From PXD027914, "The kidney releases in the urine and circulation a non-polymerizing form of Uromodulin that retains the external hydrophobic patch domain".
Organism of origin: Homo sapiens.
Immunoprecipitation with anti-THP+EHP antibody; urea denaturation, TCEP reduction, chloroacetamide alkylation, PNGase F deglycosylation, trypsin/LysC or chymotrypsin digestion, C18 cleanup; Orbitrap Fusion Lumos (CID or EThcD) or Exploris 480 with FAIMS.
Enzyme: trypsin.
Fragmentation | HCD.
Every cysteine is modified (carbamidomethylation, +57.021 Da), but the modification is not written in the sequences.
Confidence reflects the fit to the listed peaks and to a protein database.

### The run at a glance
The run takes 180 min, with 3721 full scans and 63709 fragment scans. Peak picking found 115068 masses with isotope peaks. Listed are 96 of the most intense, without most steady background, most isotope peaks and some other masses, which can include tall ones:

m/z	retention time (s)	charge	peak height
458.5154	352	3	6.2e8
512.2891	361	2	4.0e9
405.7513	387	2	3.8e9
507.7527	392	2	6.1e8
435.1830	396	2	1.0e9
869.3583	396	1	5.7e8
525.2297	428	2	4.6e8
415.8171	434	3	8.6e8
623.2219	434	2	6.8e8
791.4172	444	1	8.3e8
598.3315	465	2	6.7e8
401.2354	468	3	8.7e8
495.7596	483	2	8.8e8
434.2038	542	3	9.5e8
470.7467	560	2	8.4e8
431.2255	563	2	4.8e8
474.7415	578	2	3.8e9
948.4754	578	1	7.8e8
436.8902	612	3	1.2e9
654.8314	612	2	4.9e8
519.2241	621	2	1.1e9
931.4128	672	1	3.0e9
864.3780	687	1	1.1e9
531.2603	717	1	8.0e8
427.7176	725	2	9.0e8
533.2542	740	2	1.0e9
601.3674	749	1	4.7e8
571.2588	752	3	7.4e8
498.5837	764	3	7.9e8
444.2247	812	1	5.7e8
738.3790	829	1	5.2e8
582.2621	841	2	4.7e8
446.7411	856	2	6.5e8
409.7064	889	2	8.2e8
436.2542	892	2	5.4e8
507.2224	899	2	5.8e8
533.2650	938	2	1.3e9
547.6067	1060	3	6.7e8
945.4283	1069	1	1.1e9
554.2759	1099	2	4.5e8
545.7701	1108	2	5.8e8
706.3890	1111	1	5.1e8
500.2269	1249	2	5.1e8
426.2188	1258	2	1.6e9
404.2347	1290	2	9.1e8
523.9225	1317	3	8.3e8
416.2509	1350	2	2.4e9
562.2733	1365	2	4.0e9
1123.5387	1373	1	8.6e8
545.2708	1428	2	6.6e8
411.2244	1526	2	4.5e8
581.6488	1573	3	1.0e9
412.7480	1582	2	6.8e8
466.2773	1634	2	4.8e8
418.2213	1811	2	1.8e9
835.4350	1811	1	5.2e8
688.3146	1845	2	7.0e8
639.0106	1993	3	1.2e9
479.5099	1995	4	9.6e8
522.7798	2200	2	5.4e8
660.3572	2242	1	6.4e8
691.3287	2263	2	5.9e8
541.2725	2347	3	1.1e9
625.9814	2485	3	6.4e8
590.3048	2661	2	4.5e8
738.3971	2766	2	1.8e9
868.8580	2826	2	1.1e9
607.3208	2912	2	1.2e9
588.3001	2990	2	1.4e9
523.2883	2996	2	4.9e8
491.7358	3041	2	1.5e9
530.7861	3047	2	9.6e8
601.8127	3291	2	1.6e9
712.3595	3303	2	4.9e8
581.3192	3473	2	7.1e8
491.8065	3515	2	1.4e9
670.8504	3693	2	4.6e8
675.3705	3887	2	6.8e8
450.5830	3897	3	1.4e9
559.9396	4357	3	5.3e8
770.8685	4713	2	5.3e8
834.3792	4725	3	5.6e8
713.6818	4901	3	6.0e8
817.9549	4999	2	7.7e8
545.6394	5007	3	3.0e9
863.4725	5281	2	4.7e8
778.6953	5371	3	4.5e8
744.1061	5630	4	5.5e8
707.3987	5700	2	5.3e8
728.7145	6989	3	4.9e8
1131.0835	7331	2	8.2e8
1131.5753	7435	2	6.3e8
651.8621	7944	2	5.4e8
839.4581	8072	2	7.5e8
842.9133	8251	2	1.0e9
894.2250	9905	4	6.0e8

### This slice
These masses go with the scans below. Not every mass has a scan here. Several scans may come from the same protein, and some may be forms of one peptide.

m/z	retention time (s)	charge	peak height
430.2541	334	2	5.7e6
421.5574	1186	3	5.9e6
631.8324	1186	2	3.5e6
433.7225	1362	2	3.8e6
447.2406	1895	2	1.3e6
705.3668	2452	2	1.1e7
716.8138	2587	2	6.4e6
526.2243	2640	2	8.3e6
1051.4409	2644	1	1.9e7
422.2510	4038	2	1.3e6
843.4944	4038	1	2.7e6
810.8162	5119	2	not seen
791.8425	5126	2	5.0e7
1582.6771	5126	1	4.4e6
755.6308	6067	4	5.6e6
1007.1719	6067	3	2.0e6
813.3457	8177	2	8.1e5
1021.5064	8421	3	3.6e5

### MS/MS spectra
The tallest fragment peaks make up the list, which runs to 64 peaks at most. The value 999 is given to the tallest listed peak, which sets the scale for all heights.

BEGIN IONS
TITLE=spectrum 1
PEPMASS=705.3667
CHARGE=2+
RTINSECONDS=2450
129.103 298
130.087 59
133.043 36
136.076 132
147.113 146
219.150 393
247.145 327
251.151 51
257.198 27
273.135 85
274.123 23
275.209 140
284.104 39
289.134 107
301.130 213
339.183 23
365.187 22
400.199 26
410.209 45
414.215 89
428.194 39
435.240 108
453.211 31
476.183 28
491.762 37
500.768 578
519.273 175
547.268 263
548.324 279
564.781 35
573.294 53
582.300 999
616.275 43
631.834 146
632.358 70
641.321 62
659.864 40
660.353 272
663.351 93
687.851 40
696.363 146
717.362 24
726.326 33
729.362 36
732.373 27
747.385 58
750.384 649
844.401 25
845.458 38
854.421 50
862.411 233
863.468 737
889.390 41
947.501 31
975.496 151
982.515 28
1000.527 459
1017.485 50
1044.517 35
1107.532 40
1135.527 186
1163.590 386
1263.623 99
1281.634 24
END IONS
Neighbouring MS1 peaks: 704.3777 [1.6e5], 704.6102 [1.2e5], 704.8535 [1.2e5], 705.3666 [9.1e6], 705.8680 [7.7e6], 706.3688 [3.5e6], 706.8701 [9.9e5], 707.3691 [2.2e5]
Rank 1: FVYHLSDLCKK (confidence 0.99)
From: Immunoglobulin J chain (JCHAIN, P01591)
Interpreted peaks:
147.113	y(1)
275.209	y(2)
435.240	y(3)
548.324	y(4)
663.351	y(5)
750.384	y(6)
863.468	y(7)
1000.527	y(8)
500.768	y(8)++
1163.590	y(9)
582.300	y(9)++
631.834	y(10)++
247.145	b(2)
410.209	b(3)
547.268	b(4)
660.353	b(5)
747.385	b(6)
862.411	b(7)
975.496	b(8)
1135.527	b(9)
1263.623	b(10)
129.103	y(1)-H2O
130.087	y(1)-NH3
257.198	y(2)-H2O
732.373	y(6)-H2O
845.458	y(7)-H2O
982.515	y(8)-H2O
491.762	y(8)-H2O++
573.294	y(9)-H2O++
365.187	b(6)-H2O++
844.401	b(7)-H2O
219.150	a(2)
519.273	a(4)
632.358	a(5)
947.501	a(8)
1107.532	a(9)
696.363	parent-H2O++
251.151	int HL
273.135	int YH-CO
274.123	int LC
289.134	int CK
301.130	int YH
400.199	int VYH
414.215	int YHL
453.211	int HLSD
476.183	int SDLC
133.043	immonium C(cam)
136.076	immonium Y

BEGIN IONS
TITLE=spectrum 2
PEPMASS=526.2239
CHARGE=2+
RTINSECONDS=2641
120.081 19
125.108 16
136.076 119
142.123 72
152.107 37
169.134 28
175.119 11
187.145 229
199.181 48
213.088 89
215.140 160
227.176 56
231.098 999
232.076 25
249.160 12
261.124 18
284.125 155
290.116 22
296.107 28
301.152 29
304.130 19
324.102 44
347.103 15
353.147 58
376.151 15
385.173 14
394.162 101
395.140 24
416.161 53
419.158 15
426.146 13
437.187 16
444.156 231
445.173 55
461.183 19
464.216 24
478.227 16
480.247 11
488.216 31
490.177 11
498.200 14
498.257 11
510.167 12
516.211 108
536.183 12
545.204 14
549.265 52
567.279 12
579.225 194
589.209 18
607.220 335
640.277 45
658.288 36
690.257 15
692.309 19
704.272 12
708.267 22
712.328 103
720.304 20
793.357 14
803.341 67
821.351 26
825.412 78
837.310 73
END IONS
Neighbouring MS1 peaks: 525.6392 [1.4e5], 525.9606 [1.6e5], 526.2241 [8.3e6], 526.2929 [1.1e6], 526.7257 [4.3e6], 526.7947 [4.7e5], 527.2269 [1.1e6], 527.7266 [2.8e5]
Rank 1: LTPDACYPD (confidence 0.95)
From: Immunoglobulin J chain (JCHAIN, P01591)
Interpreted peaks:
231.098	y(2)
394.162	y(3)
837.310	y(7)
215.140	b(2)
498.257	b(5)
658.288	b(6)
821.351	b(7)
213.088	y(2)-H2O
376.151	y(3)-H2O
536.183	y(4)-H2O
607.220	y(5)-H2O
480.247	b(5)-H2O
640.277	b(6)-H2O
803.341	b(7)-H2O
187.145	a(2)
793.357	a(7)
232.076	int AC
261.124	int YP
284.125	int PDA
296.107	int CY-CO
324.102	int CY
347.103	int DAC
385.173	int TPDA
395.140	int ACY
444.156	int PDAC
510.167	int DACY
704.272	int PDACYP
136.076	immonium Y

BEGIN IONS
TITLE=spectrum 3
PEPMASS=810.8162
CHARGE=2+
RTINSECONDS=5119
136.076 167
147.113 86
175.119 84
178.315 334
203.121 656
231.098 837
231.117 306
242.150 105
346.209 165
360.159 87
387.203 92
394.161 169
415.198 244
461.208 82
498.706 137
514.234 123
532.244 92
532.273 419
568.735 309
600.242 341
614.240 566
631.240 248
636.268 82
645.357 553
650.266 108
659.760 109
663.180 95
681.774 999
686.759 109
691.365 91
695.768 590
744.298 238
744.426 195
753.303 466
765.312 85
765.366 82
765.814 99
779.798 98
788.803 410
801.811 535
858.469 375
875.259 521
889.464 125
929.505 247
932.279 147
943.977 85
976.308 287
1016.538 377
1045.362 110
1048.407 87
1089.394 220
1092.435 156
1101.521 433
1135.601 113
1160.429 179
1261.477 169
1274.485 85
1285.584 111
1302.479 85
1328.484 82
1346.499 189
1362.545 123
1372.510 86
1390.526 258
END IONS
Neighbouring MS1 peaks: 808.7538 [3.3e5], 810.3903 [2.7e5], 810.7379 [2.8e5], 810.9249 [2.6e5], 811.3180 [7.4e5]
Compared with scan 2, this peptide measures about 569.18 Da heavier. Recurring here: that scan's y(2) and y(3). Shifted by that mass: that scan's b(7) to 1390.526 (b(12) here).
Rank 1: MVETALTPDACYPD plus a calcium ion in place of two protons (+37.947 Da), site not determined (confidence 0.90)
From: Immunoglobulin J chain (JCHAIN, P01591)
Interpreted peaks:
231.098	y(2)
394.161	y(3)
875.259	y(7)
976.308	y(8)
1089.394	y(9)
1160.429	y(10)
1261.477	y(11)
231.117	b(2)
360.159	b(3)
461.208	b(4)
532.244	b(5)
1390.526	b(12)
514.234	b(5)-H2O
203.121	a(2)
1362.545	a(12)
801.811	parent-H2O++
136.076	immonium Y

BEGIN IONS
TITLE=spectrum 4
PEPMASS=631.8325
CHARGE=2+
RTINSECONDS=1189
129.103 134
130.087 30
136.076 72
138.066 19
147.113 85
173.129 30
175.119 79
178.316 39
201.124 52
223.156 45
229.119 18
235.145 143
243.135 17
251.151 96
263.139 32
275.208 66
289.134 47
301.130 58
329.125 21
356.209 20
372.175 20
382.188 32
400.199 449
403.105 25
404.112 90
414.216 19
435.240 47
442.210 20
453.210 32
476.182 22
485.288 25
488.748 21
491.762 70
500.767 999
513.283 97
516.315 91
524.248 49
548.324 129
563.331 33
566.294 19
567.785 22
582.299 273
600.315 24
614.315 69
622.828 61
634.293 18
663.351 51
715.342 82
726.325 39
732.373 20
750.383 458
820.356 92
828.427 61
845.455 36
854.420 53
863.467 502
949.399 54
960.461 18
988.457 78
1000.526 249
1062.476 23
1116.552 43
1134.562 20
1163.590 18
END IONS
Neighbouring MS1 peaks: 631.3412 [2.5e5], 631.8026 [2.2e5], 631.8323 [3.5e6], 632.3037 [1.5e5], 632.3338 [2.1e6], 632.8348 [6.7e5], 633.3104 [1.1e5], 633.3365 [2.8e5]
Against scan 1, the neutral mass is about 147.07 Da lighter. Shared peaks include that scan's y(4), y(5), y(6), y(7), y(8), y(8)++, y(9) and y(9)++. Moved by the same mass: scan 1's b(3) to 263.139 (b(2) here), b(4) to 400.199 (b(3) here), b(5) to 513.283 (b(4) here), b(6) to 600.315 (b(5) here), b(7) to 715.342 (b(6) here).
Rank 1: VYHLSDLCKK (confidence 0.99)
From: Immunoglobulin J chain (JCHAIN, P01591)
Interpreted peaks:
147.113	y(1)
275.208	y(2)
435.240	y(3)
548.324	y(4)
663.351	y(5)
750.383	y(6)
863.467	y(7)
1000.526	y(8)
500.767	y(8)++
1163.590	y(9)
582.299	y(9)++
263.139	b(2)
400.199	b(3)
513.283	b(4)
600.315	b(5)
715.342	b(6)
828.427	b(7)
988.457	b(8)
1116.552	b(9)
129.103	y(1)-H2O
130.087	y(1)-NH3
732.373	y(6)-H2O
845.455	y(7)-H2O
491.762	y(8)-H2O++
382.188	b(3)-H2O
235.145	a(2)
485.288	a(4)
960.461	a(8)
622.828	parent-H2O++
173.129	int LS-CO
201.124	int LS
223.156	int HL-CO
229.119	int DL
251.151	int HL
289.134	int CK
301.130	int YH
414.216	int YHL
453.210	int HLSD
476.182	int SDLC
136.076	immonium Y

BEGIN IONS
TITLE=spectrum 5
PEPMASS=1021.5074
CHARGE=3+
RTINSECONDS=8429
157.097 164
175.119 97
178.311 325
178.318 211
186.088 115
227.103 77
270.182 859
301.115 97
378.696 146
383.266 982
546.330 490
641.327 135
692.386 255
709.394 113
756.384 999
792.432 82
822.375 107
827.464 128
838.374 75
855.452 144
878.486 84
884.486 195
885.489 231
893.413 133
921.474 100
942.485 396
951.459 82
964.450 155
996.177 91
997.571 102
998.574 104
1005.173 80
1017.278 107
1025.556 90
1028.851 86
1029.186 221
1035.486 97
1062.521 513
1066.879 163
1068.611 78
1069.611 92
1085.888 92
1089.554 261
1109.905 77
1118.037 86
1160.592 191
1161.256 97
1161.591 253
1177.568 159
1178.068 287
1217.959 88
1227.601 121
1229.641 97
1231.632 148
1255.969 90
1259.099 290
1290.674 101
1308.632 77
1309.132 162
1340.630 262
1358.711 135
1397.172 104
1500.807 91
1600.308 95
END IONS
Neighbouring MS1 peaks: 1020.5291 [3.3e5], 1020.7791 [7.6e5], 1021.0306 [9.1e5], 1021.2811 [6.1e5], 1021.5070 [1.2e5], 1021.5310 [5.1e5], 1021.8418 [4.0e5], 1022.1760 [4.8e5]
Rank 1: (+43.01)-IILYYTEPGSHVSQEAAAFSVPVM(+15.99)THR (confidence 0.85) or none of these (confidence 0.15)
From: Collagen alpha-1(XV) chain (COL15A1, P39059)
Interpreted peaks:
175.119	y(1)
756.384	y(6)
378.696	y(6)++
855.452	y(7)
942.485	y(8)
1089.554	y(9)
1160.592	y(10)
1231.632	y(11)
1062.521	y(20)++
1177.568	y(22)++
1259.099	y(23)++
1340.630	y(24)++
1397.172	y(25)++
157.097	b(1)
270.182	b(2)
383.266	b(3)
546.330	b(4)
709.394	b(5)
641.327	y(5)-H2O
692.386	y(6)-CH4SO
878.486	y(8)-CH4SO
1025.556	y(9)-CH4SO
1118.037	y(21)-H2O++
1308.632	y(24)-CH4SO++
792.432	b(6)-H2O
921.474	b(7)-H2O
227.103	int EP
1161.591	y(10) isotope
1178.068	y(22)++ isotope
1309.132	y(24)-CH4SO++ isotope

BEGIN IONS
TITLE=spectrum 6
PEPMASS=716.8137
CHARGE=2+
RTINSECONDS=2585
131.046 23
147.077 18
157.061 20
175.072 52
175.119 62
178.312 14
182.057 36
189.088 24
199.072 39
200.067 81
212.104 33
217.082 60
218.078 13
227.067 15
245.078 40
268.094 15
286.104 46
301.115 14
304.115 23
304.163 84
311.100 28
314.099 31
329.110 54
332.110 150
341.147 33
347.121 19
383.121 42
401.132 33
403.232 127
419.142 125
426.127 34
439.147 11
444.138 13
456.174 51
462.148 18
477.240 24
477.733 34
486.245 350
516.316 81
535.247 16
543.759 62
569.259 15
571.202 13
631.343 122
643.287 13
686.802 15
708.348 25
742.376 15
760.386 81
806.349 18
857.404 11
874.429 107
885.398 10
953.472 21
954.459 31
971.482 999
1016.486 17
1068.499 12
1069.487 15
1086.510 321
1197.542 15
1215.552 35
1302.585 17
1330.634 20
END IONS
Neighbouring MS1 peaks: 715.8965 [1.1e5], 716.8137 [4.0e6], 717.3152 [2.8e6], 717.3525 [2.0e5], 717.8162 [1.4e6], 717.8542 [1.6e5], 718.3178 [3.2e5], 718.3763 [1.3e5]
Rank 1: (+43.01)-SSEDPNEDIVER (confidence 0.85) or none of these (confidence 0.15)
From: Immunoglobulin J chain (JCHAIN, P01591)
Interpreted peaks:
175.119	y(1)
304.163	y(2)
403.232	y(3)
516.316	y(4)
631.343	y(5)
760.386	y(6)
874.429	y(7)
971.482	y(8)
486.245	y(8)++
1086.510	y(9)
543.759	y(9)++
1215.552	y(10)
1302.585	y(11)
131.046	b(1)
218.078	b(2)
347.121	b(3)
462.148	b(4)
742.376	y(6)-H2O
857.404	y(7)-NH3
953.472	y(8)-H2O
954.459	y(8)-NH3
477.240	y(8)-H2O++
477.733	y(8)-NH3++
1068.499	y(9)-H2O
1069.487	y(9)-NH3
535.247	y(9)-NH3++
1197.542	y(10)-H2O
643.287	y(11)-NH3++
200.067	b(2)-H2O
329.110	b(3)-H2O
444.138	b(4)-H2O
189.088	int SE-CO
199.072	int SE-H2O
212.104	int PN
217.082	int SE
227.067	int ED-H2O
245.078	int ED
314.099	int SED-H2O
332.110	int SED
341.147	int PNE
456.174	int EDPN
569.259	int PNEDI

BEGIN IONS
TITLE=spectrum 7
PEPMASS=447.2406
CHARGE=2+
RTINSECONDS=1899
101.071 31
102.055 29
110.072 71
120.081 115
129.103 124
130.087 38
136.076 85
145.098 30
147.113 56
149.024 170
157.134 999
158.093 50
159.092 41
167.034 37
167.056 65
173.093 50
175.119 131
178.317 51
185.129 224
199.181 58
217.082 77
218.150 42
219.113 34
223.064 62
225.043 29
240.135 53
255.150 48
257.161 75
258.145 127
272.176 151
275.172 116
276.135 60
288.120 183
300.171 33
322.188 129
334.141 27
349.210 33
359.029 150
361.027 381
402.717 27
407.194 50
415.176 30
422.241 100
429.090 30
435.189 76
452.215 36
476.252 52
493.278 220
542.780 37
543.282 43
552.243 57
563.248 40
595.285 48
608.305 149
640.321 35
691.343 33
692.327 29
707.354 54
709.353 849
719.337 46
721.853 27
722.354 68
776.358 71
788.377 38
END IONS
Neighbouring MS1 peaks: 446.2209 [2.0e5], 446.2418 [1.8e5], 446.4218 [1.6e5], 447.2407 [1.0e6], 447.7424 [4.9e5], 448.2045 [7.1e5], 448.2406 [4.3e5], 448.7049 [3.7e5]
Rank 1: AITDAFQK (confidence 0.99)
From: Collagen alpha-1(XV) chain (COL15A1, P39059)
Interpreted peaks:
147.113	y(1)
275.172	y(2)
422.241	y(3)
493.278	y(4)
608.305	y(5)
709.353	y(6)
185.129	b(2)
129.103	y(1)-H2O
130.087	y(1)-NH3
257.161	y(2)-H2O
258.145	y(2)-NH3
476.252	y(4)-NH3
691.343	y(6)-H2O
692.327	y(6)-NH3
402.717	y(7)-H2O++
157.134	a(2)
217.082	int TD
219.113	int AF
276.135	int FQ
288.120	int TDA
334.141	int DAF
435.189	int TDAF
101.071	immonium Q
120.081	immonium F

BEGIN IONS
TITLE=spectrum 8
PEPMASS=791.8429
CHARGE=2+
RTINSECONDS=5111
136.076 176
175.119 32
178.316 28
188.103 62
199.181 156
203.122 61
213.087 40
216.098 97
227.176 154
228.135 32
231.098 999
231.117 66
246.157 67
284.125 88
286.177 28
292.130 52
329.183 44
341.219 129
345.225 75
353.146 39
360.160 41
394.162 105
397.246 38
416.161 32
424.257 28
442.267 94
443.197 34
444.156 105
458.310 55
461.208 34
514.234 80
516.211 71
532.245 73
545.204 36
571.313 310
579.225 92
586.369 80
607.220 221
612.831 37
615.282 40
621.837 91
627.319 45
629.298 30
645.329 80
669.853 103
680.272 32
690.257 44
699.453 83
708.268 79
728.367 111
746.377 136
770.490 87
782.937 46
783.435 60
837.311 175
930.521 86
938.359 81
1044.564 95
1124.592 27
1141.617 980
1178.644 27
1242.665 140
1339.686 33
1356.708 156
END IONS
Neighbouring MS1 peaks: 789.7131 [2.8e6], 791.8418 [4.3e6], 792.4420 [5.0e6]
Relative to scan 3, this peptide measures about 37.95 Da lighter. The peaks in common include that scan's b(2), b(3), b(4), b(5), y(2) and y(3). Moved by the same mass: that scan's y(7) to 837.311, y(8) to 938.359.
Rank 1: MVETALTPDACYPD (confidence 0.99)
From: Immunoglobulin J chain (JCHAIN, P01591)
Interpreted peaks:
231.098	y(2)
394.162	y(3)
837.311	y(7)
938.359	y(8)
231.117	b(2)
360.160	b(3)
461.208	b(4)
532.245	b(5)
645.329	b(6)
746.377	b(7)
213.087	y(2)-H2O
607.220	y(5)-H2O
443.197	b(4)-H2O
514.234	b(5)-H2O
627.319	b(6)-H2O
728.367	b(7)-H2O
203.122	a(2)
284.125	int PDA
286.177	int TAL
444.156	int PDAC
136.076	immonium Y
Apparently also in the isolation window: ILNTPNCALQIVAR, charge 2, m/z 791.94; its peaks: y(1) 175.119, b(2) 227.176, y(2) 246.157, b(3) 341.219, y(3) 345.225, b(4) 442.267, y(4) 458.310, y(5) 586.369, y(6) 699.453, y(7) 770.490, y(8) 930.521, y(9) 1044.564, y(10) 1141.617, y(11) 1242.665, y(12) 1356.708

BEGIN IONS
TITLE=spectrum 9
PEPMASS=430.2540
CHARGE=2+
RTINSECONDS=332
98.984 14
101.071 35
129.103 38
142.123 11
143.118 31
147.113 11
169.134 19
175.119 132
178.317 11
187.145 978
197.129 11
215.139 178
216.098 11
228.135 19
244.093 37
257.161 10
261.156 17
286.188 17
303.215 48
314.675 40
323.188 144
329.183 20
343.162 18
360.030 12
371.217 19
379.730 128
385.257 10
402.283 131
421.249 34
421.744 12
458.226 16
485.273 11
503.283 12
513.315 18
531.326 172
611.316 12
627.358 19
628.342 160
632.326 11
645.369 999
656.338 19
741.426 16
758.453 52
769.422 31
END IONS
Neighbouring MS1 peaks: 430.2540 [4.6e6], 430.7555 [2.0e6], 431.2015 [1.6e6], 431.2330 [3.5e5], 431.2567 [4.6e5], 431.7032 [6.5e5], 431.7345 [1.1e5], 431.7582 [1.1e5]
Rank 1: not identified

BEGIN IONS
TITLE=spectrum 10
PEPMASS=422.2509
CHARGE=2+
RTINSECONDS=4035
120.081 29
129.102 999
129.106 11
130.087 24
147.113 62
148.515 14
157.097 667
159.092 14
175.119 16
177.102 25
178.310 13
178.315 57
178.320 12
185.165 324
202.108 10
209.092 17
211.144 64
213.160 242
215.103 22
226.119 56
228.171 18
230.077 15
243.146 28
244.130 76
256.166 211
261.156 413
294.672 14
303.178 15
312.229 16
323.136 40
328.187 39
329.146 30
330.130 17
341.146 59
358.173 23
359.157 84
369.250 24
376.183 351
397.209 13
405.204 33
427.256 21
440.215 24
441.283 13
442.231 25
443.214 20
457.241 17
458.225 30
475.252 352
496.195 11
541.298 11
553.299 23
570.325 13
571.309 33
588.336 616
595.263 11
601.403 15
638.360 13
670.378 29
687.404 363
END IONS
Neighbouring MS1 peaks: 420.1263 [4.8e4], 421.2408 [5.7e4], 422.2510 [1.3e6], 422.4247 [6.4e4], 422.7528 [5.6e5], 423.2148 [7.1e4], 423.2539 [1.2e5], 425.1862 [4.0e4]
Rank 1: (+43.01)-IVLVDNK (confidence 0.90)
From: Immunoglobulin J chain (JCHAIN, P01591)
Interpreted peaks:
147.113	y(1)
261.156	y(2)
376.183	y(3)
475.252	y(4)
588.336	y(5)
294.672	y(5)++
687.404	y(6)
157.097	b(1)
256.166	b(2)
369.250	b(3)
130.087	y(1)-NH3
243.146	y(2)-H2O
244.130	y(2)-NH3
358.173	y(3)-H2O
359.157	y(3)-NH3
457.241	y(4)-H2O
458.225	y(4)-NH3
570.325	y(5)-H2O
571.309	y(5)-NH3
670.378	y(6)-NH3
129.102	a(1)
228.171	a(2)
185.165	int VL-CO
213.160	int VL
215.103	int VD
230.077	int DN
312.229	int VLV
328.187	int LVD
329.146	int VDN
427.256	int VLVD
442.231	int LVDN

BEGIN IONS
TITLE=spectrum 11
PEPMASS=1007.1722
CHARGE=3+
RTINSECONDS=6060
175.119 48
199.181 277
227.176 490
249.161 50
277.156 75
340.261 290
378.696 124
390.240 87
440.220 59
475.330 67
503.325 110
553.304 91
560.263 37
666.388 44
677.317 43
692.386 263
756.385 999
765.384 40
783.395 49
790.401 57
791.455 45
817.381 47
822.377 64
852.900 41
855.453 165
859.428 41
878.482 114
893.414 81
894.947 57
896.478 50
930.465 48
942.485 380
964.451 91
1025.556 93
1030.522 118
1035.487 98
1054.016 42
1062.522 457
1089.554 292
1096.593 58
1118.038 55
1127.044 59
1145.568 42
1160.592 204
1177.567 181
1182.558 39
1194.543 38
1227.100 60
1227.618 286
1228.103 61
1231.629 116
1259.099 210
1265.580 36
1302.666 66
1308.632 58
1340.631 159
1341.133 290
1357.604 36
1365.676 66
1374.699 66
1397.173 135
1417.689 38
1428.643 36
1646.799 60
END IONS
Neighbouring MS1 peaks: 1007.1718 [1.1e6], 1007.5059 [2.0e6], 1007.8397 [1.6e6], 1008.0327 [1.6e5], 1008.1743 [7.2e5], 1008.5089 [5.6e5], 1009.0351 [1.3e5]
Relative to scan 5, this peptide measures about 43.01 Da lighter. The peaks in common include that scan's y(9), y(10), y(11), y(20)++, y(22)++, y(23)++, y(24)++ and y(25)++. Shifted by that mass: scan 5's b(2) to 227.176, b(3) to 340.261, b(4) to 503.325, b(5) to 666.388.
Rank 1: IILYYTEPGSHVSQEAAAFSVPVM(+15.99)THR (confidence 0.99)
From: Collagen alpha-1(XV) chain (COL15A1, P39059)
Interpreted peaks:
175.119	y(1)
560.263	y(4)
756.385	y(6)
378.696	y(6)++
855.453	y(7)
942.485	y(8)
1089.554	y(9)
1160.592	y(10)
1231.629	y(11)
1302.666	y(12)
1646.799	y(15)
1062.522	y(20)++
1127.044	y(21)++
1177.567	y(22)++
1259.099	y(23)++
1340.631	y(24)++
1397.173	y(25)++
227.176	b(2)
340.261	b(3)
503.325	b(4)
666.388	b(5)
896.478	b(7)
859.428	b(15)++
894.947	b(16)++
930.465	b(17)++
692.386	y(6)-CH4SO
791.455	y(7)-CH4SO
878.482	y(8)-CH4SO
1025.556	y(9)-CH4SO
1096.593	y(10)-CH4SO
1054.016	y(20)-NH3++
1118.038	y(21)-H2O++
1145.568	y(22)-CH4SO++
1227.100	y(23)-CH4SO++
1308.632	y(24)-CH4SO++
1030.522	b(19)-H2O++
199.181	a(2)
475.330	a(4)
249.161	int LY-CO
277.156	int LY
390.240	int ILY
440.220	int LYY
553.304	int ILYY
1341.133	y(24)++ isotope

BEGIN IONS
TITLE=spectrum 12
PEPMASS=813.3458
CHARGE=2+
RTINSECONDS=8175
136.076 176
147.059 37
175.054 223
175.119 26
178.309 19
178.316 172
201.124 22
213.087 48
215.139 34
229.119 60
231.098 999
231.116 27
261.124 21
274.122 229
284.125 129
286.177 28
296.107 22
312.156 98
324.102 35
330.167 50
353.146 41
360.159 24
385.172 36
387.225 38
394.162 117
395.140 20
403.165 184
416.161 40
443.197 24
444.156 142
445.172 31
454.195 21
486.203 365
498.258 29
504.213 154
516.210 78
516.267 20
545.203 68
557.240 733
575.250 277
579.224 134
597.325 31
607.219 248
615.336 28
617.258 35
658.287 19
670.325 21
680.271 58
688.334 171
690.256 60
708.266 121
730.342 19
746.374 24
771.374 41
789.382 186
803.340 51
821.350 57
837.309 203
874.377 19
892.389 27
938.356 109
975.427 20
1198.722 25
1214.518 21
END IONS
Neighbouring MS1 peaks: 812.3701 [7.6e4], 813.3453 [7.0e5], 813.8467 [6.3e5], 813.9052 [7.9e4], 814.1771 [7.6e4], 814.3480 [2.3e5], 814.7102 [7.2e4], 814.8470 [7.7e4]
Relative to scan 8, the neutral mass is about 43.01 Da heavier. Recurring here: that scan's y(2), y(3), y(7) and y(8). Shifted by that mass: scan 8's b(2) to 274.122, b(3) to 403.165, b(4) to 504.213, b(5) to 575.250, b(6) to 688.334.
Rank 1: (+43.01)-MVETALTPDACYPD (confidence 0.90)
From: Immunoglobulin J chain (JCHAIN, P01591)
Interpreted peaks:
231.098	y(2)
394.162	y(3)
837.309	y(7)
938.356	y(8)
175.054	b(1)
274.122	b(2)
403.165	b(3)
504.213	b(4)
575.250	b(5)
688.334	b(6)
789.382	b(7)
213.087	y(2)-H2O
607.219	y(5)-H2O
486.203	b(4)-H2O
557.240	b(5)-H2O
670.325	b(6)-H2O
771.374	b(7)-H2O
1214.518	b(11)-H2O
147.059	a(1)
201.124	int VE-CO
215.139	int LT
229.119	int VE
261.124	int YP
284.125	int PDA
286.177	int TAL
296.107	int CY-CO
312.156	int VET-H2O
324.102	int CY
330.167	int VET
385.172	int TPDA
387.225	int TALT
395.140	int ACY
444.156	int PDAC
136.076	immonium Y

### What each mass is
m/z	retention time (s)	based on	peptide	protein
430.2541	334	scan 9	not assigned	-
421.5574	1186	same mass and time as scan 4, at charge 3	VYHLSDLCKK	JCHAIN
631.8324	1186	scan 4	VYHLSDLCKK	JCHAIN
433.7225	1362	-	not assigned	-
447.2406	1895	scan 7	AITDAFQK	COL15A1
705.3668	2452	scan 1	FVYHLSDLCKK	JCHAIN
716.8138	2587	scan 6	(+43.01)-SSEDPNEDIVER	JCHAIN
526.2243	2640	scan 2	LTPDACYPD	JCHAIN
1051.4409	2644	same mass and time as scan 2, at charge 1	LTPDACYPD	JCHAIN
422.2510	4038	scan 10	(+43.01)-IVLVDNK	JCHAIN
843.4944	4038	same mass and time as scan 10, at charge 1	(+43.01)-IVLVDNK	JCHAIN
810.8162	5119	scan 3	MVETALTPDACYPD with a calcium ion in place of two protons (+37.947 Da) (unlocalised)	JCHAIN
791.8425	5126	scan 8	MVETALTPDACYPD	JCHAIN
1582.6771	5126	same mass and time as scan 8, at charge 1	MVETALTPDACYPD	JCHAIN
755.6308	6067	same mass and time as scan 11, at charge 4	IILYYTEPGSHVSQEAAAFSVPVM(+15.99)THR	COL15A1
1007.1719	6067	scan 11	IILYYTEPGSHVSQEAAAFSVPVM(+15.99)THR	COL15A1
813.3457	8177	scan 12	(+43.01)-MVETALTPDACYPD	JCHAIN
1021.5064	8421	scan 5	(+43.01)-IILYYTEPGSHVSQEAAAFSVPVM(+15.99)THR	COL15A1

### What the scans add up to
- Scans 1, 2, 3, 4, 6, 8, 10 and 12: 6 peptides of Immunoglobulin J chain (JCHAIN, P01591). These scans cover residues 28-34, 47-58, 83-93 and 146-159 of its 159 residues.
- Scans 5, 7 and 11: 2 peptides of Collagen alpha-1(XV) chain (COL15A1, P39059). These scans cover residues 109-116 and 134-160 of its 1388 residues.